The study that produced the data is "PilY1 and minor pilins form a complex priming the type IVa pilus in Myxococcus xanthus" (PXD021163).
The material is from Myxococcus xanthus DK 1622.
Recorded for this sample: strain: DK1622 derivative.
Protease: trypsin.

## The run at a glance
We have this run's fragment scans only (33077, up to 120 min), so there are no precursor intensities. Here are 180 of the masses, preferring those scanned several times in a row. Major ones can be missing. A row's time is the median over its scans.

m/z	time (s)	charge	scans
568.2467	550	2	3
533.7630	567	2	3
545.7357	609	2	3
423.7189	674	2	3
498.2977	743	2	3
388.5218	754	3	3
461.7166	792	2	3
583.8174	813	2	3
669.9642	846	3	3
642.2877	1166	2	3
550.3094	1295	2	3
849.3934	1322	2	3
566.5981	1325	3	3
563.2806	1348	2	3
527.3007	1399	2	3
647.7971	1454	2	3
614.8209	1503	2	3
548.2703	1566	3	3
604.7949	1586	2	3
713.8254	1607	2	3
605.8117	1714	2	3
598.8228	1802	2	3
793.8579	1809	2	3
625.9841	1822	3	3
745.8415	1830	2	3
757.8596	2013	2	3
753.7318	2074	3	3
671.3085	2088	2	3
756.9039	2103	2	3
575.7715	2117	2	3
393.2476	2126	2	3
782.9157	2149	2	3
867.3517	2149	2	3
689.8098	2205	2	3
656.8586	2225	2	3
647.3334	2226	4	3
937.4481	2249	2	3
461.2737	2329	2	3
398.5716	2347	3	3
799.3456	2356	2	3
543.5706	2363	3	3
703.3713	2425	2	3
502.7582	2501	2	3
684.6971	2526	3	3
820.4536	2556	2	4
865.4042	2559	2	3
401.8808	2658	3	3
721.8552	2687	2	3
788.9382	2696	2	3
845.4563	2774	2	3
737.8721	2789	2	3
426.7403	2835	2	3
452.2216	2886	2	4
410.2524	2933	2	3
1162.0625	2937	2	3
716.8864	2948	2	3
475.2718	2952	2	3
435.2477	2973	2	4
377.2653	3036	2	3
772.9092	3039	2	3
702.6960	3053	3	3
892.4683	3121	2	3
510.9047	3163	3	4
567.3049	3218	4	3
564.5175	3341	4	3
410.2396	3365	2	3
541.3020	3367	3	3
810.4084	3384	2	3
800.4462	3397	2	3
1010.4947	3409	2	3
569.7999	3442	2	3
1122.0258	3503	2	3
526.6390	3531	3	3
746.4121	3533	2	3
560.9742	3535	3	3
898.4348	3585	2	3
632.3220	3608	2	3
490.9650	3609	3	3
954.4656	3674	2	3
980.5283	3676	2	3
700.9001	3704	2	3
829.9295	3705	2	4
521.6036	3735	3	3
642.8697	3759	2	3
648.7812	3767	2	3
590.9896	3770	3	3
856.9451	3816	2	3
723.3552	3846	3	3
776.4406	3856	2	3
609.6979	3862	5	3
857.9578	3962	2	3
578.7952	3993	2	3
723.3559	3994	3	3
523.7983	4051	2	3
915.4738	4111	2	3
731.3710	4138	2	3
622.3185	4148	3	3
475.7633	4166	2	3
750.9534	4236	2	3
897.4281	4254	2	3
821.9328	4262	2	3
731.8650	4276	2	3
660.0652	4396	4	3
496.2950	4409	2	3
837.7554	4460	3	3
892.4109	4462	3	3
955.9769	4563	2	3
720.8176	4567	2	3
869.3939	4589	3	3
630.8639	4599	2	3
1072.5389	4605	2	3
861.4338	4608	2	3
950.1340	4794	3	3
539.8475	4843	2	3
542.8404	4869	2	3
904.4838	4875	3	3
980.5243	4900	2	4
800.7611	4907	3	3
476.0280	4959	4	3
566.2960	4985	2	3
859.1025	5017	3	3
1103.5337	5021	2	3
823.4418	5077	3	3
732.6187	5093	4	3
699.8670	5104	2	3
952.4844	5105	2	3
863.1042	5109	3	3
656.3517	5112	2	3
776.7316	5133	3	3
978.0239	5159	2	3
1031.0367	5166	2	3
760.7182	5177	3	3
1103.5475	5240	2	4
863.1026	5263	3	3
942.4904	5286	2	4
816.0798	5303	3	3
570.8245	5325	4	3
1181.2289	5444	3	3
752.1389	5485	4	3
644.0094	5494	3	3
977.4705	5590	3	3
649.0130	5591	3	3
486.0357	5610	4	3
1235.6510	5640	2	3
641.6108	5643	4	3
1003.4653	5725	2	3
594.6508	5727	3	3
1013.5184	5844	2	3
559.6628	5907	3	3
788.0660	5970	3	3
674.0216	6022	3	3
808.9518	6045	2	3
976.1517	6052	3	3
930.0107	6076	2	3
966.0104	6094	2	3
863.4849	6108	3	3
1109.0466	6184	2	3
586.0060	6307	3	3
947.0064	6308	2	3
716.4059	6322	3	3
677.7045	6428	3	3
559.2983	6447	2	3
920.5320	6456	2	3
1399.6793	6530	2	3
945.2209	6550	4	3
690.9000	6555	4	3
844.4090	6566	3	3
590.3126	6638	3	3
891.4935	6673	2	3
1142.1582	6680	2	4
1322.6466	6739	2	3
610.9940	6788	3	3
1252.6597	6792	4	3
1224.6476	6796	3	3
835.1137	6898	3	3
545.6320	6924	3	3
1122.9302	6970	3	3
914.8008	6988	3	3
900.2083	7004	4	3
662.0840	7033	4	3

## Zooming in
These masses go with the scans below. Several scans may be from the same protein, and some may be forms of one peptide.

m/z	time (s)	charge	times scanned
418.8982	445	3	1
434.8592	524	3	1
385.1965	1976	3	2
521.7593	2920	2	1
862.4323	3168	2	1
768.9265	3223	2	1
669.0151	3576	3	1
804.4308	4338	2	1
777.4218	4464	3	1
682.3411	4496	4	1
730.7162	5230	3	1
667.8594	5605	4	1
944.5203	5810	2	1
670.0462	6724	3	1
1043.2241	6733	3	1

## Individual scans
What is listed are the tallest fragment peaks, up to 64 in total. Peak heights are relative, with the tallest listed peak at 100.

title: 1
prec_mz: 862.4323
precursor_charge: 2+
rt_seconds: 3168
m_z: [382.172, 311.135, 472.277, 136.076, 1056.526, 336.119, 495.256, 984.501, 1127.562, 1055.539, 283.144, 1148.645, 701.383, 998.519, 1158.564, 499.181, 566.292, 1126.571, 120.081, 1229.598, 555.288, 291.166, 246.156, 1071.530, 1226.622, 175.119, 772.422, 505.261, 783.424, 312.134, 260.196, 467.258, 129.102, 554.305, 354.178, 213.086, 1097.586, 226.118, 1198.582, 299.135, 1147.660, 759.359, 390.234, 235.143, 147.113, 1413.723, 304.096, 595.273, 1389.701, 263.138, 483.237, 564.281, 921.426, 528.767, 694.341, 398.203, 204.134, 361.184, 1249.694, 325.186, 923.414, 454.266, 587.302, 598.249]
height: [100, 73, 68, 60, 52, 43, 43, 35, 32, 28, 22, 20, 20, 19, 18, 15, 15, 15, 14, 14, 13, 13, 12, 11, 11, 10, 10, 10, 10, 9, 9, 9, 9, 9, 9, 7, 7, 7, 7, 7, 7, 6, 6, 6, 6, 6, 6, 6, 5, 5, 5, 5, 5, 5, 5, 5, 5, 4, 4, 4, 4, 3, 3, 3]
Rank 1: [-17.0265]-QAQALASSPDAPVDVSGK
Probability correct: 99%
From: Heat shock protein 70 family protein (MXAN_5322, Q1D1K1)
Assigned peaks: 147.113 = y1; 204.134 = y2; 291.166 = y3; 390.234 = y4; 505.261 = y5; 701.383 = y7; 772.422 = y8; 984.501 = y10; 1071.530 = y11; 1158.564 = y12; 1229.598 = y13; 1413.723 = y15; 311.135 = b3; 382.172 = b4; 495.256 = b5; 566.292 = b6; 129.102 = y1-H2O; 587.302 = y6-NH3; 283.144 = a3; 354.178 = a4; 467.258 = a5; 213.086 = PD internal; 595.273 = PDAPVD internal

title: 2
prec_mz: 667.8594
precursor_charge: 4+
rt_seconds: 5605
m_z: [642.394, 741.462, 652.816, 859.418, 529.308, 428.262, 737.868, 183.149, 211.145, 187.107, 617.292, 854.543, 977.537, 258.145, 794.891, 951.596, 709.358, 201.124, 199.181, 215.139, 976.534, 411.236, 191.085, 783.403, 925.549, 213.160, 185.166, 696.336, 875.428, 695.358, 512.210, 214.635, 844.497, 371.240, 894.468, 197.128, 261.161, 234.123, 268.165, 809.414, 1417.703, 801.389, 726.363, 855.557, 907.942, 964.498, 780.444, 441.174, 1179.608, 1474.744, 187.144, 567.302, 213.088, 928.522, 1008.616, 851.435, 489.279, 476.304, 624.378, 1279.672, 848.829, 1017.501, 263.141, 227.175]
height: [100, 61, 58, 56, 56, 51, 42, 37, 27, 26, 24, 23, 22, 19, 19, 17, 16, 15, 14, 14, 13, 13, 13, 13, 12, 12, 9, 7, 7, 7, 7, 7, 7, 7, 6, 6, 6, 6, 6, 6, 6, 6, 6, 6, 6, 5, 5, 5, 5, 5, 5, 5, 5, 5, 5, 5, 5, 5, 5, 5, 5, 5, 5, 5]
Rank 1: DSTHALALHATDAIGWGPLVLTPGVR
Probability correct: 50%
Alternatives: DSTHAIALHATDAIGWGPLVLTPGVR - 50%
Mass alone cannot separate the I and L versions.
From: TonB dependent receptor (MXAN_5023, Q1D2E5)
Assigned peaks (first sequence): 428.262 = y4; 214.635 = y4++; 529.308 = y5; 642.394 = y6; 741.462 = y7; 371.240 = y7++; 854.543 = y8; 951.596 = y9; 476.304 = y9++; 1008.616 = y10; 441.174 = b4; 512.210 = b5; 696.336 = b7; 809.414 = b8; 1017.501 = b10; 617.292 = b12++; 652.816 = b13++; 1417.703 = b14; 709.358 = b14++; 1474.744 = b15; 737.868 = b15++; 859.418 = b17++; 907.942 = b18++; 964.498 = b19++; 411.236 = y4-NH3; 624.378 = y6-H2O; 183.149 = PL-CO internal; 185.166 = LV-CO internal; 187.144 = LT-CO internal; 197.128 = LT-H2O internal; 211.145 = PL internal; 213.160 = LV internal; 215.139 = LT internal; 268.165 = GPL internal

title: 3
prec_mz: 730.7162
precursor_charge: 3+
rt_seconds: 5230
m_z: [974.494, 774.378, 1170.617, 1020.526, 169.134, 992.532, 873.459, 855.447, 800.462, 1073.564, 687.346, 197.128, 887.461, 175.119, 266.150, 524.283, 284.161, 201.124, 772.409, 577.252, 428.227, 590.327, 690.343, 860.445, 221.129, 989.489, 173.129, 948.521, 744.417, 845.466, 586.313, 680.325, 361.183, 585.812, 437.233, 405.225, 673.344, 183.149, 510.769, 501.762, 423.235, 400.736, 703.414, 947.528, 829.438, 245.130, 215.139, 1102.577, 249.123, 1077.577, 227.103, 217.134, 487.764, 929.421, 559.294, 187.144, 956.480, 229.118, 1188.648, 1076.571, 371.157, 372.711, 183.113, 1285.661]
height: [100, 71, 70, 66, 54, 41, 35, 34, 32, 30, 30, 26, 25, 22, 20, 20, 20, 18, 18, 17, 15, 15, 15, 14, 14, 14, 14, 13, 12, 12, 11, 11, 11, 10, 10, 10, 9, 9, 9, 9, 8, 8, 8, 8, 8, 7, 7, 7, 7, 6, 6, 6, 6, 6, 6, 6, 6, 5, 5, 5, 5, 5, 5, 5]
Rank 1: TFRPGGGVTFPVSLSYTFTR
Probability correct: 99%
From: TonB dependent receptor (MXAN_5023, Q1D2E5)
Assigned peaks: 175.119 = y1; 423.235 = y3; 524.283 = y4; 687.346 = y5; 774.378 = y6; 887.461 = y7; 974.494 = y8; 1073.564 = y9; 1170.617 = y10; 585.812 = y10++; 249.123 = b2; 405.225 = b3; 559.294 = b5; 673.344 = b7; 772.409 = b8; 873.459 = b9; 437.233 = b9++; 1020.526 = b10; 510.769 = b10++; 956.480 = y8-H2O; 855.447 = b9-H2O; 428.227 = b9-H2O++; 501.762 = b10-H2O++; 1285.661 = b13-H2O; 221.129 = a2; 744.417 = a8; 845.466 = a9; 992.532 = a10; 169.134 = PV-CO internal; 173.129 = VT-CO internal; 183.113 = VT-H2O internal; 197.128 = PV internal; 201.124 = VT internal; 217.134 = FP-CO internal; 245.130 = FP internal; 266.150 = PVS-H2O internal; 284.161 = PVS internal; 586.313 = y10++ M+1
Likely co-fragmented peptide: IKDITLTGATVEFPLSITNR/3 at m/z 730.41, with 590.327 = y5; 703.414 = y6; 800.462 = y7; 947.528 = y8; 1076.571 = y9

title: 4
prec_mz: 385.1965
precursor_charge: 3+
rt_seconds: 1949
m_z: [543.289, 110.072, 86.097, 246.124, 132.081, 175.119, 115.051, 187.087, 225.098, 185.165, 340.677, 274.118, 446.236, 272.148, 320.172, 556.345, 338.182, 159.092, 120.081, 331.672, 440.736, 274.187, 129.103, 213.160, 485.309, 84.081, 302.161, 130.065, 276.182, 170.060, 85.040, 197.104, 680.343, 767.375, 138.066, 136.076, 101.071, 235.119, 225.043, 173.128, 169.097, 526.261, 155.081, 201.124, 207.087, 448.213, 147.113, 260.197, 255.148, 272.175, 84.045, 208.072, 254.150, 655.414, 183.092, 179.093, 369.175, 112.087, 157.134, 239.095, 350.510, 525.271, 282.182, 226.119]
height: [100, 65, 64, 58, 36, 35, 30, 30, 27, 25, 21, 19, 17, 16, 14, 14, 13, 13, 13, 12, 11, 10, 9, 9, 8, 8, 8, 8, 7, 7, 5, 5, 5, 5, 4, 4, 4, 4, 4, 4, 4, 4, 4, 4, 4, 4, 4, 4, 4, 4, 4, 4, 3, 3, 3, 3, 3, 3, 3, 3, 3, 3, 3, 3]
Rank 1: SWLSHPGVDR
Probability correct: 98%
From: Heat shock protein 70 family protein (MXAN_5322, Q1D1K1)
Assigned peaks: 175.119 = y1; 446.236 = y4; 543.289 = y5; 272.148 = y5++; 680.343 = y6; 340.677 = y6++; 767.375 = y7; 440.736 = y8++; 274.118 = b2; 526.261 = y5-NH3; 331.672 = y6-H2O++; 246.124 = a2; 155.081 = PG internal; 173.128 = LS-CO internal; 197.104 = SH-CO internal; 201.124 = LS internal; 207.087 = SH-H2O internal; 225.098 = SH internal; 235.119 = HP internal; 254.150 = PGV internal; 320.172 = LSH-H2O internal; 338.182 = LSH internal; 369.175 = PGVD internal; 86.097 = Imm-L/I; 110.072 = Imm-H; 112.087 = Imm-R-NH3; 159.092 = Imm-W

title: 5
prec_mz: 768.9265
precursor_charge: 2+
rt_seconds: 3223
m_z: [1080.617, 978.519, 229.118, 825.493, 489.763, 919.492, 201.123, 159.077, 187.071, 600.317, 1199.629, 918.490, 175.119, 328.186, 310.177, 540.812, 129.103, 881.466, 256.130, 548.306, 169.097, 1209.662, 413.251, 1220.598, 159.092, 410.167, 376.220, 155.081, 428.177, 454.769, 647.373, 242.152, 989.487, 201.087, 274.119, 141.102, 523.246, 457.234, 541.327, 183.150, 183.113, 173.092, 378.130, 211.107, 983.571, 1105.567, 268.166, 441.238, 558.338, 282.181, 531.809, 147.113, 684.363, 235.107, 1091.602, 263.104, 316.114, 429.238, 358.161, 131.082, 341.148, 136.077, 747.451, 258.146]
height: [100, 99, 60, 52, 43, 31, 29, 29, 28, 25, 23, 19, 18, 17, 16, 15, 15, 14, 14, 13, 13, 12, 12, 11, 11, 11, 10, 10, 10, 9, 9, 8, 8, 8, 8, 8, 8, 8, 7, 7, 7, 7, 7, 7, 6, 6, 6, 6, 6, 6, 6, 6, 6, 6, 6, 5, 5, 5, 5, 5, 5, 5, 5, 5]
Rank 1: EVVEPGTPGLAAVAAR
Probability correct: 90%
From: Dephospho-CoA kinase (coaE, Q1D7Z3)
Assigned peaks: 175.119 = y1; 558.338 = y6; 825.493 = y9; 413.251 = y9++; 983.571 = y11; 1080.617 = y12; 540.812 = y12++; 1209.662 = y13; 229.118 = b2; 328.186 = b3; 457.234 = b4; 454.769 = y10-H2O++; 531.809 = y12-H2O++; 211.107 = b2-H2O; 310.177 = b3-H2O; 201.123 = a2; 429.238 = a4; 242.152 = GLA internal; 256.130 = PGT internal; 268.166 = PGL internal

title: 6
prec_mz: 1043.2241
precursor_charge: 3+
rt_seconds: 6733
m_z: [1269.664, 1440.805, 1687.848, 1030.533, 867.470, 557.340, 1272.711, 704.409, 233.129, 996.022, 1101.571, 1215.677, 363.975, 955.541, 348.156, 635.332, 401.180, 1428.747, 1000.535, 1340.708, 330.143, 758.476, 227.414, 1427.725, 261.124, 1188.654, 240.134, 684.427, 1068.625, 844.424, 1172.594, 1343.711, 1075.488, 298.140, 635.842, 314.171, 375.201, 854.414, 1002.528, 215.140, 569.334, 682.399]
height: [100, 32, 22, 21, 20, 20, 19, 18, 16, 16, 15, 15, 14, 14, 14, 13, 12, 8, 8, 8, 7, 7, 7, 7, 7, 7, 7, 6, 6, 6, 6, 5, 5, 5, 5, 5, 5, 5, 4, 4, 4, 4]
Rank 1: KVTLLEDGVLFGPAPYSAPAAYYFPLATR
Probability correct: 99%
From: TonB dependent receptor (MXAN_5023, Q1D2E5)
Assigned peaks: 557.340 = y5; 704.409 = y6; 867.470 = y7; 1030.533 = y8; 1101.571 = y9; 1172.594 = y10; 1269.664 = y11; 635.332 = y11++; 1340.708 = y12; 1427.725 = y13; 1687.848 = y15; 844.424 = y15++; 684.427 = b6; 955.541 = b9; 1068.625 = b10; 1272.711 = b12; 1440.805 = b14; 215.140 = TL internal; 233.129 = PY-CO internal; 240.134 = APA internal; 261.124 = PY internal; 330.143 = PYS-H2O internal; 348.156 = PYS internal

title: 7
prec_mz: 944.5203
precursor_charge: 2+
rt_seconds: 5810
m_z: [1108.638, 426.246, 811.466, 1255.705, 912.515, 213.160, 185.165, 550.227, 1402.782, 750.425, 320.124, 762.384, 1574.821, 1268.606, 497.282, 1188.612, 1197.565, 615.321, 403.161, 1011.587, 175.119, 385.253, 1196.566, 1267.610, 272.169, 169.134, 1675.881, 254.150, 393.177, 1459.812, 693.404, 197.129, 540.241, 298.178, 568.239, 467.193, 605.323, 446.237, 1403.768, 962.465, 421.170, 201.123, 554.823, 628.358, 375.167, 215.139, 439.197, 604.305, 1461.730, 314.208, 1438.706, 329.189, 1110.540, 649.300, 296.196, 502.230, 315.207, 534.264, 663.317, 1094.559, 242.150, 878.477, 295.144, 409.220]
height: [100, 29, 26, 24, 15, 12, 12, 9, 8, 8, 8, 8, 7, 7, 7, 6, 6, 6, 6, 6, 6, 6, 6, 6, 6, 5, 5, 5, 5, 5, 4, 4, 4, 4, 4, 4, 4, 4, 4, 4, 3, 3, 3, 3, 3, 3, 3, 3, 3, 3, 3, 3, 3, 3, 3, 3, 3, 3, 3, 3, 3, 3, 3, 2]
Rank 1: VLTDGFFPVTPVTELPR
Probability correct: 90%
From: Heat shock protein 70 family protein (MXAN_5322, Q1D1K1)
Assigned peaks: 175.119 = y1; 272.169 = y2; 385.253 = y3; 811.466 = y7; 912.515 = y8; 1011.587 = y9; 1108.638 = y10; 554.823 = y10++; 1255.705 = y11; 628.358 = y11++; 1402.782 = y12; 1574.821 = y14; 1675.881 = y15; 213.160 = b2; 314.208 = b3; 296.196 = b3-H2O; 615.321 = b6-H2O; 762.384 = b7-H2O; 185.165 = a2; 169.134 = PV-CO internal; 197.129 = PV internal; 201.123 = VT internal; 215.139 = LT internal; 295.144 = FF internal; 298.178 = PVT internal; 320.124 = DGF internal; 421.170 = TDGF internal; 467.193 = DGFF internal

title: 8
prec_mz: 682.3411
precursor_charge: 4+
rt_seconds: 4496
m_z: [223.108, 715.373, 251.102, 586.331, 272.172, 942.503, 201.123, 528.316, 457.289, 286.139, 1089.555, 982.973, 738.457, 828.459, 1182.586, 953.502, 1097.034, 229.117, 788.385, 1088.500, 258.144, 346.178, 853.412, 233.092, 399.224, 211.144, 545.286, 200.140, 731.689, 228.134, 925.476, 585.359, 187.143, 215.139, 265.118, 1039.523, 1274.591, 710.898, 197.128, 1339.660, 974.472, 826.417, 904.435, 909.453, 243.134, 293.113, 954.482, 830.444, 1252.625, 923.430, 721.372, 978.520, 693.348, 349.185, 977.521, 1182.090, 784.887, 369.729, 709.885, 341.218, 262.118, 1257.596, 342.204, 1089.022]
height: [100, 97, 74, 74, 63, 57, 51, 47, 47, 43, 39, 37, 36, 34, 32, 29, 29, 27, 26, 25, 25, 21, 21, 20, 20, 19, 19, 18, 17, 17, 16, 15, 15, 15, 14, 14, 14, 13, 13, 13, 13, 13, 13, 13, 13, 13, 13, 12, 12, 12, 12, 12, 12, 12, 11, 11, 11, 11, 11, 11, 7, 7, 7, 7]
Rank 1: YSIGIDLGTTHSAASYFNLEEGKPR
Probability correct: 99%
From: Heat shock protein 70 family protein (MXAN_5322, Q1D1K1)
Assigned peaks: 272.172 = y2; 457.289 = y4; 586.331 = y5; 715.373 = y6; 828.459 = y7; 942.503 = y8; 1089.555 = y9; 545.286 = y9++; 1252.625 = y10; 1339.660 = y11; 784.887 = y14++; 853.412 = y15++; 982.973 = y18++; 1039.523 = y19++; 693.348 = y19+++; 1097.034 = y20++; 731.689 = y20+++; 1182.090 = y22++; 788.385 = y22+++; 251.102 = b2; 349.185 = y6-H2O++; 925.476 = y8-NH3; 974.472 = y18-NH3++; 233.092 = b2-H2O; 346.178 = b3-H2O; 223.108 = a2; 909.453 = precursor+++; 200.140 = NL-CO internal; 201.123 = SI internal; 215.139 = LE-CO internal; 228.134 = NL internal; 229.117 = ID internal; 243.134 = LE internal; 258.144 = SIG internal; 262.118 = FN internal; 286.139 = GID internal; 342.204 = IDL internal; 399.224 = IGID internal

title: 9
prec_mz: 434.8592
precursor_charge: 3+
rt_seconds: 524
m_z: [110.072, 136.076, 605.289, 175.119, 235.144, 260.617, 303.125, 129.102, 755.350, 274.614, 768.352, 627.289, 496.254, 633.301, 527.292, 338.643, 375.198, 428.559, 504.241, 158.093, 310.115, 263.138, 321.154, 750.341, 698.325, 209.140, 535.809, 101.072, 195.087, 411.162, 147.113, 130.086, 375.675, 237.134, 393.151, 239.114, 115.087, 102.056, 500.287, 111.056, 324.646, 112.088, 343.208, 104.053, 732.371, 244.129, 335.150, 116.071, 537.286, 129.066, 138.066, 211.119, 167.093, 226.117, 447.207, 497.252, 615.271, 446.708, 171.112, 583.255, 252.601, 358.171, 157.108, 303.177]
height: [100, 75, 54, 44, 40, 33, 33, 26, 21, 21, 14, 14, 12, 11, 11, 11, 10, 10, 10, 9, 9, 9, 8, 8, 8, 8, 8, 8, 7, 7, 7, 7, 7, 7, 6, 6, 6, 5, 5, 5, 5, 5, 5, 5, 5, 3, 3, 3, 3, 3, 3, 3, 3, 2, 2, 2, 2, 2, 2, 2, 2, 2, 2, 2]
Rank 1: HGDTHGAMSAYR
Probability correct: 99%
From: DnaJ domain protein (MXAN_3015, Q1D7Z9)
Assigned peaks: 175.119 = y1; 496.254 = y4; 627.289 = y5; 698.325 = y6; 755.350 = y7; 446.708 = y8++; 583.255 = y11++; 195.087 = b2; 310.115 = b3; 411.162 = b4; 274.614 = b5++; 303.125 = b6++; 338.643 = b7++; 157.108 = y1-H2O; 158.093 = y1-NH3; 321.154 = y2-NH3; 393.151 = b4-H2O; 167.093 = a2; 101.072 = GA-CO internal; 129.066 = GA internal; 211.119 = TH-CO internal; 239.114 = TH internal; 104.053 = Imm-M; 110.072 = Imm-H; 112.088 = Imm-R-NH3; 136.076 = Imm-Y; 447.207 = y8++ M+1

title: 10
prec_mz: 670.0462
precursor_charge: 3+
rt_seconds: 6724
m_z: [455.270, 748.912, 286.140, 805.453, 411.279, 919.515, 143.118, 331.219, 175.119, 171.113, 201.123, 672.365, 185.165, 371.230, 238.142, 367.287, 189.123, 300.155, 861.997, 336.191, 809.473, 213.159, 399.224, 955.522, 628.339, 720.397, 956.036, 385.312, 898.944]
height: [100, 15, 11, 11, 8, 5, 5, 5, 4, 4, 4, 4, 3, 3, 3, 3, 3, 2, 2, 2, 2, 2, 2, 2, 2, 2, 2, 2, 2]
Rank 1: VADILGALVEAASLAPADRR
Probability correct: 90%
From: VWFA domain-containing protein (MXAN_3197, Q1D7H5)
Assigned peaks: 175.119 = y1; 331.219 = y2; 628.339 = y12++; 720.397 = y14++; 748.912 = y15++; 805.453 = y16++; 861.997 = y17++; 919.515 = y18++; 171.113 = b2; 286.140 = b3; 399.224 = b4; 143.118 = a2; 371.230 = a4; 300.155 = ADI internal

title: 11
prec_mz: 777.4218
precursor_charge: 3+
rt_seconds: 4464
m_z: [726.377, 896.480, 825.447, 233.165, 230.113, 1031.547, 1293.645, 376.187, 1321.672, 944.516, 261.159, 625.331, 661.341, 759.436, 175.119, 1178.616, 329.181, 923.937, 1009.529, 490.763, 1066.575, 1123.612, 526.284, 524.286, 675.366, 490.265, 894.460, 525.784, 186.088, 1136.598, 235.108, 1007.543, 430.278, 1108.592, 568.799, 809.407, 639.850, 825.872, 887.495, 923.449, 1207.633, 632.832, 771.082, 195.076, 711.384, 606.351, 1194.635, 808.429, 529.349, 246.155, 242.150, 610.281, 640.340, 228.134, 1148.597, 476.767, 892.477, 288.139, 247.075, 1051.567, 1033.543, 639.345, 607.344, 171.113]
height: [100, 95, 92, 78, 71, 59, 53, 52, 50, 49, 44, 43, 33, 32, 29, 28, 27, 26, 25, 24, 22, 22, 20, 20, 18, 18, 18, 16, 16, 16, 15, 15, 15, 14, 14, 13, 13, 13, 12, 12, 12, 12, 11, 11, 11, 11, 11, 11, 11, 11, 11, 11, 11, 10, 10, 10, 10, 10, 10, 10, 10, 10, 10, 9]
Rank 1: TQVVLSHELEAGGLAVTTSVYR
Probability correct: 90%
From: TonB dependent receptor (MXAN_5023, Q1D2E5)
Assigned peaks: 175.119 = y1; 524.286 = y4; 625.331 = y5; 726.377 = y6; 825.447 = y7; 896.480 = y8; 1123.612 = y11; 1194.635 = y12; 230.113 = b2; 329.181 = b3; 894.460 = b8; 1007.543 = b9; 1136.598 = b10; 568.799 = b10++; 1207.633 = b11; 632.832 = b12++; 1321.672 = b13; 661.341 = b13++; 808.429 = y7-NH3; 1108.592 = a10; 171.113 = GL internal; 186.088 = AGG internal; 228.134 = QV internal; 242.150 = GLA internal

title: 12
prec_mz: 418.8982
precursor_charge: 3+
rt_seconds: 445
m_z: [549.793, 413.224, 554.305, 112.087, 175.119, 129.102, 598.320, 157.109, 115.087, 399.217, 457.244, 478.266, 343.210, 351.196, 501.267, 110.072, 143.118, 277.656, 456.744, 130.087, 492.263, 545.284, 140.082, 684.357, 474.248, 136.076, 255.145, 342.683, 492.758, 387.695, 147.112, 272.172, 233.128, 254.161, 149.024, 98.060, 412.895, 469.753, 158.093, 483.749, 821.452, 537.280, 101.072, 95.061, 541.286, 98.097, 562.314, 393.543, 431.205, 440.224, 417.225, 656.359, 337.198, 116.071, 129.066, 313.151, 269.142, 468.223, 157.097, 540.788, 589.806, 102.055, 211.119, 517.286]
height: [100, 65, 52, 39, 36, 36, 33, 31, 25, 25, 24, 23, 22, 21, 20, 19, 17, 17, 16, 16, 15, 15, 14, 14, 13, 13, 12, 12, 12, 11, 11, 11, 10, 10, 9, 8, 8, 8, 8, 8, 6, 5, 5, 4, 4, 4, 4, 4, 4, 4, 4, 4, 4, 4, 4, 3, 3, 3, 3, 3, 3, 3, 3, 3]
Rank 1: RPYGARPNAPR
Probability correct: 99%
From: TonB dependent receptor (MXAN_5023, Q1D2E5)
Assigned peaks: 175.119 = y1; 272.172 = y2; 343.210 = y3; 554.305 = y5; 277.656 = y5++; 501.267 = y9++; 549.793 = y10++; 254.161 = b2; 417.225 = b3; 474.248 = b4; 545.284 = b5; 351.196 = b6++; 456.744 = b8++; 492.263 = b9++; 540.788 = b10++; 157.109 = y1-H2O; 158.093 = y1-NH3; 255.145 = y2-NH3; 440.224 = y4-NH3; 537.280 = y5-NH3; 269.142 = y5-NH3++; 492.758 = y9-NH3++; 541.286 = y10-NH3++; 399.217 = b3-H2O; 684.357 = b6-NH3; 342.683 = b6-NH3++; 483.749 = b9-NH3++; 517.286 = a5; 412.895 = precursor-H2O+++; 413.224 = precursor-NH3+++; 101.072 = GA-CO internal; 129.066 = GA internal; 112.087 = Imm-R-NH3; 136.076 = Imm-Y

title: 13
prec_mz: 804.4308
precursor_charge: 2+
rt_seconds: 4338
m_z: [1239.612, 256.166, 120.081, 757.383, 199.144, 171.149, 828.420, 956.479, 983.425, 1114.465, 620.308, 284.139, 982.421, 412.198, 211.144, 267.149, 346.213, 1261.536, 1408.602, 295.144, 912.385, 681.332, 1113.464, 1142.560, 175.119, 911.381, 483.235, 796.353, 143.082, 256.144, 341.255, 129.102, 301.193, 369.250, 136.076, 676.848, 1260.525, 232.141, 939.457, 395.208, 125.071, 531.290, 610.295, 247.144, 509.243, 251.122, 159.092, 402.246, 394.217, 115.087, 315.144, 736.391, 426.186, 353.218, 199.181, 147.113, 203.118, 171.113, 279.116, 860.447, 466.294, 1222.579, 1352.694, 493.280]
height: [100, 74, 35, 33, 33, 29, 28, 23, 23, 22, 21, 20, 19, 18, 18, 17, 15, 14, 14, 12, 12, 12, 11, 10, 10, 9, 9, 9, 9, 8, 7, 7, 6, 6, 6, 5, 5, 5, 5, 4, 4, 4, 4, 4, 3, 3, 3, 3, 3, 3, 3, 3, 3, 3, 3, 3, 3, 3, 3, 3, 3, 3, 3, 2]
Rank 1: AALLPWQAPEEVQR
Probability correct: 99%
From: Heat shock protein 70 family protein (MXAN_5322, Q1D1K1)
Assigned peaks: 175.119 = y1; 402.246 = y3; 531.290 = y4; 757.383 = y6; 828.420 = y7; 956.479 = y8; 1142.560 = y9; 1239.612 = y10; 620.308 = y10++; 1352.694 = y11; 676.848 = y11++; 143.082 = b2; 256.166 = b3; 369.250 = b4; 939.457 = y8-NH3; 1222.579 = y10-NH3; 125.071 = b2-H2O; 115.087 = a2; 341.255 = a4; 211.144 = LP internal; 256.144 = PW-CO internal; 284.139 = PW internal; 315.144 = WQ internal; 412.198 = PWQ internal; 483.235 = PWQA internal; 159.092 = Imm-W
Likely co-fragmented peptide: VVFFMADDATNYGR/2 at m/z 803.37, with 199.144 = b2; 232.141 = y2; 346.213 = b3; 493.280 = b4; 509.243 = y4; 610.295 = y5; 681.332 = y6; 911.381 = y8; 982.421 = y9; 1113.464 = y10; 1260.525 = y11

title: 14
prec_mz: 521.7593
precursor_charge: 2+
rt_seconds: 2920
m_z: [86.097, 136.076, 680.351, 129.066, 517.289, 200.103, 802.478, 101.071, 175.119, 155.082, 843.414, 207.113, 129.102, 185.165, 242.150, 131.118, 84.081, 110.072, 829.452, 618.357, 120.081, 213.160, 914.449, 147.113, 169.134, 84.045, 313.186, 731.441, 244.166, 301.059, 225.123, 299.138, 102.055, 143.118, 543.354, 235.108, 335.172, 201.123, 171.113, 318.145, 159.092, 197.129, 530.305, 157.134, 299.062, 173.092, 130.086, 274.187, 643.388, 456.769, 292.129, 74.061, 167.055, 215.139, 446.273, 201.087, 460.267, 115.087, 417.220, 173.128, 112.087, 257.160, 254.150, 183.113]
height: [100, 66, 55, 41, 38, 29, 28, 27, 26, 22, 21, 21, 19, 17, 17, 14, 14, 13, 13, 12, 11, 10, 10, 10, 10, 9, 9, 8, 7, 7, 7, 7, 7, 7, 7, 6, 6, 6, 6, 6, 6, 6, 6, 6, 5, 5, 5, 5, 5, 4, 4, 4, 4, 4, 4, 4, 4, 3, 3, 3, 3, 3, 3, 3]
Rank 1: GAAYYGWVR
Probability correct: 99%
From: Heat shock protein 70 family protein (MXAN_5322, Q1D1K1)
Assigned peaks: 175.119 = y1; 274.187 = y2; 460.267 = y3; 517.289 = y4; 680.351 = y5; 843.414 = y6; 914.449 = y7; 129.066 = b2; 200.103 = b3; 257.160 = y2-NH3; 101.071 = a2; 112.087 = Imm-R-NH3; 136.076 = Imm-Y; 159.092 = Imm-W
Likely co-fragmented peptide: IVADILAGNR/2 at m/z 521.31, with 213.160 = b2; 417.220 = y4; 530.305 = y5; 643.388 = y6; 829.452 = y8

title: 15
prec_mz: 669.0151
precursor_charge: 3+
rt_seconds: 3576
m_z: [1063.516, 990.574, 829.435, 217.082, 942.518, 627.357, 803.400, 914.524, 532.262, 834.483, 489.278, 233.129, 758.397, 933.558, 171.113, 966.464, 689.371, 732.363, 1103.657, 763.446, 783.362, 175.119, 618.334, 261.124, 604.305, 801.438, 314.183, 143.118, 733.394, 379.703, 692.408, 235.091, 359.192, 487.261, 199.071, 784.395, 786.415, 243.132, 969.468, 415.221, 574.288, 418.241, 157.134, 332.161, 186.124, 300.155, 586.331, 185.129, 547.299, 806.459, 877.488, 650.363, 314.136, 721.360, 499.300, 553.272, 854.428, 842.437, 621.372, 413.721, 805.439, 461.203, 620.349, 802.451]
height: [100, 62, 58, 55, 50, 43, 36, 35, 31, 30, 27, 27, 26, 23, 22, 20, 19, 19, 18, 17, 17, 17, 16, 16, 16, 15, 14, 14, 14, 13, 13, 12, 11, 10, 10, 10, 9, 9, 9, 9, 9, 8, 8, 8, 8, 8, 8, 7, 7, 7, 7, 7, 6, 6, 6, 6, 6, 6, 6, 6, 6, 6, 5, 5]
Rank 1: RTGLAQMALPYAQDAGVSR
Probability correct: 99%
From: Heat shock protein 70 family protein (MXAN_5322, Q1D1K1)
Assigned peaks: 175.119 = y1; 418.241 = y4; 489.278 = y5; 604.305 = y6; 732.363 = y7; 803.400 = y8; 966.464 = y9; 1063.516 = y10; 532.262 = y10++; 499.300 = b5; 627.357 = b6; 314.183 = b6++; 758.397 = b7; 379.703 = b7++; 829.435 = b8; 415.221 = b8++; 942.518 = b9; 801.438 = a8; 914.524 = a9; 143.118 = GL-CO internal; 171.113 = GL internal; 233.129 = PY-CO internal; 261.124 = PY internal; 332.161 = PYA internal
Likely co-fragmented peptide: IASVIHAAAVGLES/2 at m/z 669.37, with 185.129 = b2; 235.091 = y2; 621.372 = b6; 692.408 = b7; 763.446 = b8; 834.483 = b9; 933.558 = b10; 990.574 = b11; 1103.657 = b12

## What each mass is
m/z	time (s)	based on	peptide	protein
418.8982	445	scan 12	RPYGARPNAPR	TonB dependent receptor (Q1D2E5)
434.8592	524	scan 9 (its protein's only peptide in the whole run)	HGDTHGAMSAYR	DnaJ domain protein (Q1D7Z9) (rests on one peptide)
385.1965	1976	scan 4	SWLSHPGVDR	Heat shock protein 70 family protein (Q1D1K1)
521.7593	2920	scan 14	GAAYYGWVR	Heat shock protein 70 family protein (Q1D1K1)
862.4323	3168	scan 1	[-17.0265]-QAQALASSPDAPVDVSGK	Heat shock protein 70 family protein (Q1D1K1)
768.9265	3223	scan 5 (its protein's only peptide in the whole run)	EVVEPGTPGLAAVAAR	coaE (rests on one peptide)
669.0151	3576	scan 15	RTGLAQMALPYAQDAGVSR	Heat shock protein 70 family protein (Q1D1K1)
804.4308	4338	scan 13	AALLPWQAPEEVQR	Heat shock protein 70 family protein (Q1D1K1)
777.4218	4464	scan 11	TQVVLSHELEAGGLAVTTSVYR	TonB dependent receptor (Q1D2E5)
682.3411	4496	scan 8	YSIGIDLGTTHSAASYFNLEEGKPR	Heat shock protein 70 family protein (Q1D1K1)
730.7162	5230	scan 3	TFRPGGGVTFPVSLSYTFTR	TonB dependent receptor (Q1D2E5)
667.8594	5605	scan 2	DSTHALALHATDAIGWGPLVLTPGVR (I or L uncertain)	TonB dependent receptor (Q1D2E5)
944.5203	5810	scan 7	VLTDGFFPVTPVTELPR	Heat shock protein 70 family protein (Q1D1K1)
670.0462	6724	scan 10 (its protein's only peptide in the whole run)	VADILGALVEAASLAPADRR	VWFA domain-containing protein (Q1D7H5) (rests on one peptide)
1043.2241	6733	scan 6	KVTLLEDGVLFGPAPYSAPAAYYFPLATR	TonB dependent receptor (Q1D2E5)

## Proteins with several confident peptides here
- Scans 1, 4, 7, 8, 13, 14 and 15: 7 peptides of Heat shock protein 70 family protein (MXAN_5322, Q1D1K1). These scans cover residues 4-28, 102-111, 113-126, 340-356, 360-378, 387-404 and 459-467 of its 620 residues.
- Scans 2, 3, 6, 11 and 12: 5 peptides of TonB dependent receptor (MXAN_5023, Q1D2E5). These scans cover residues 177-205, 360-381, 504-529, 657-676 and 782-792 of its 802 residues.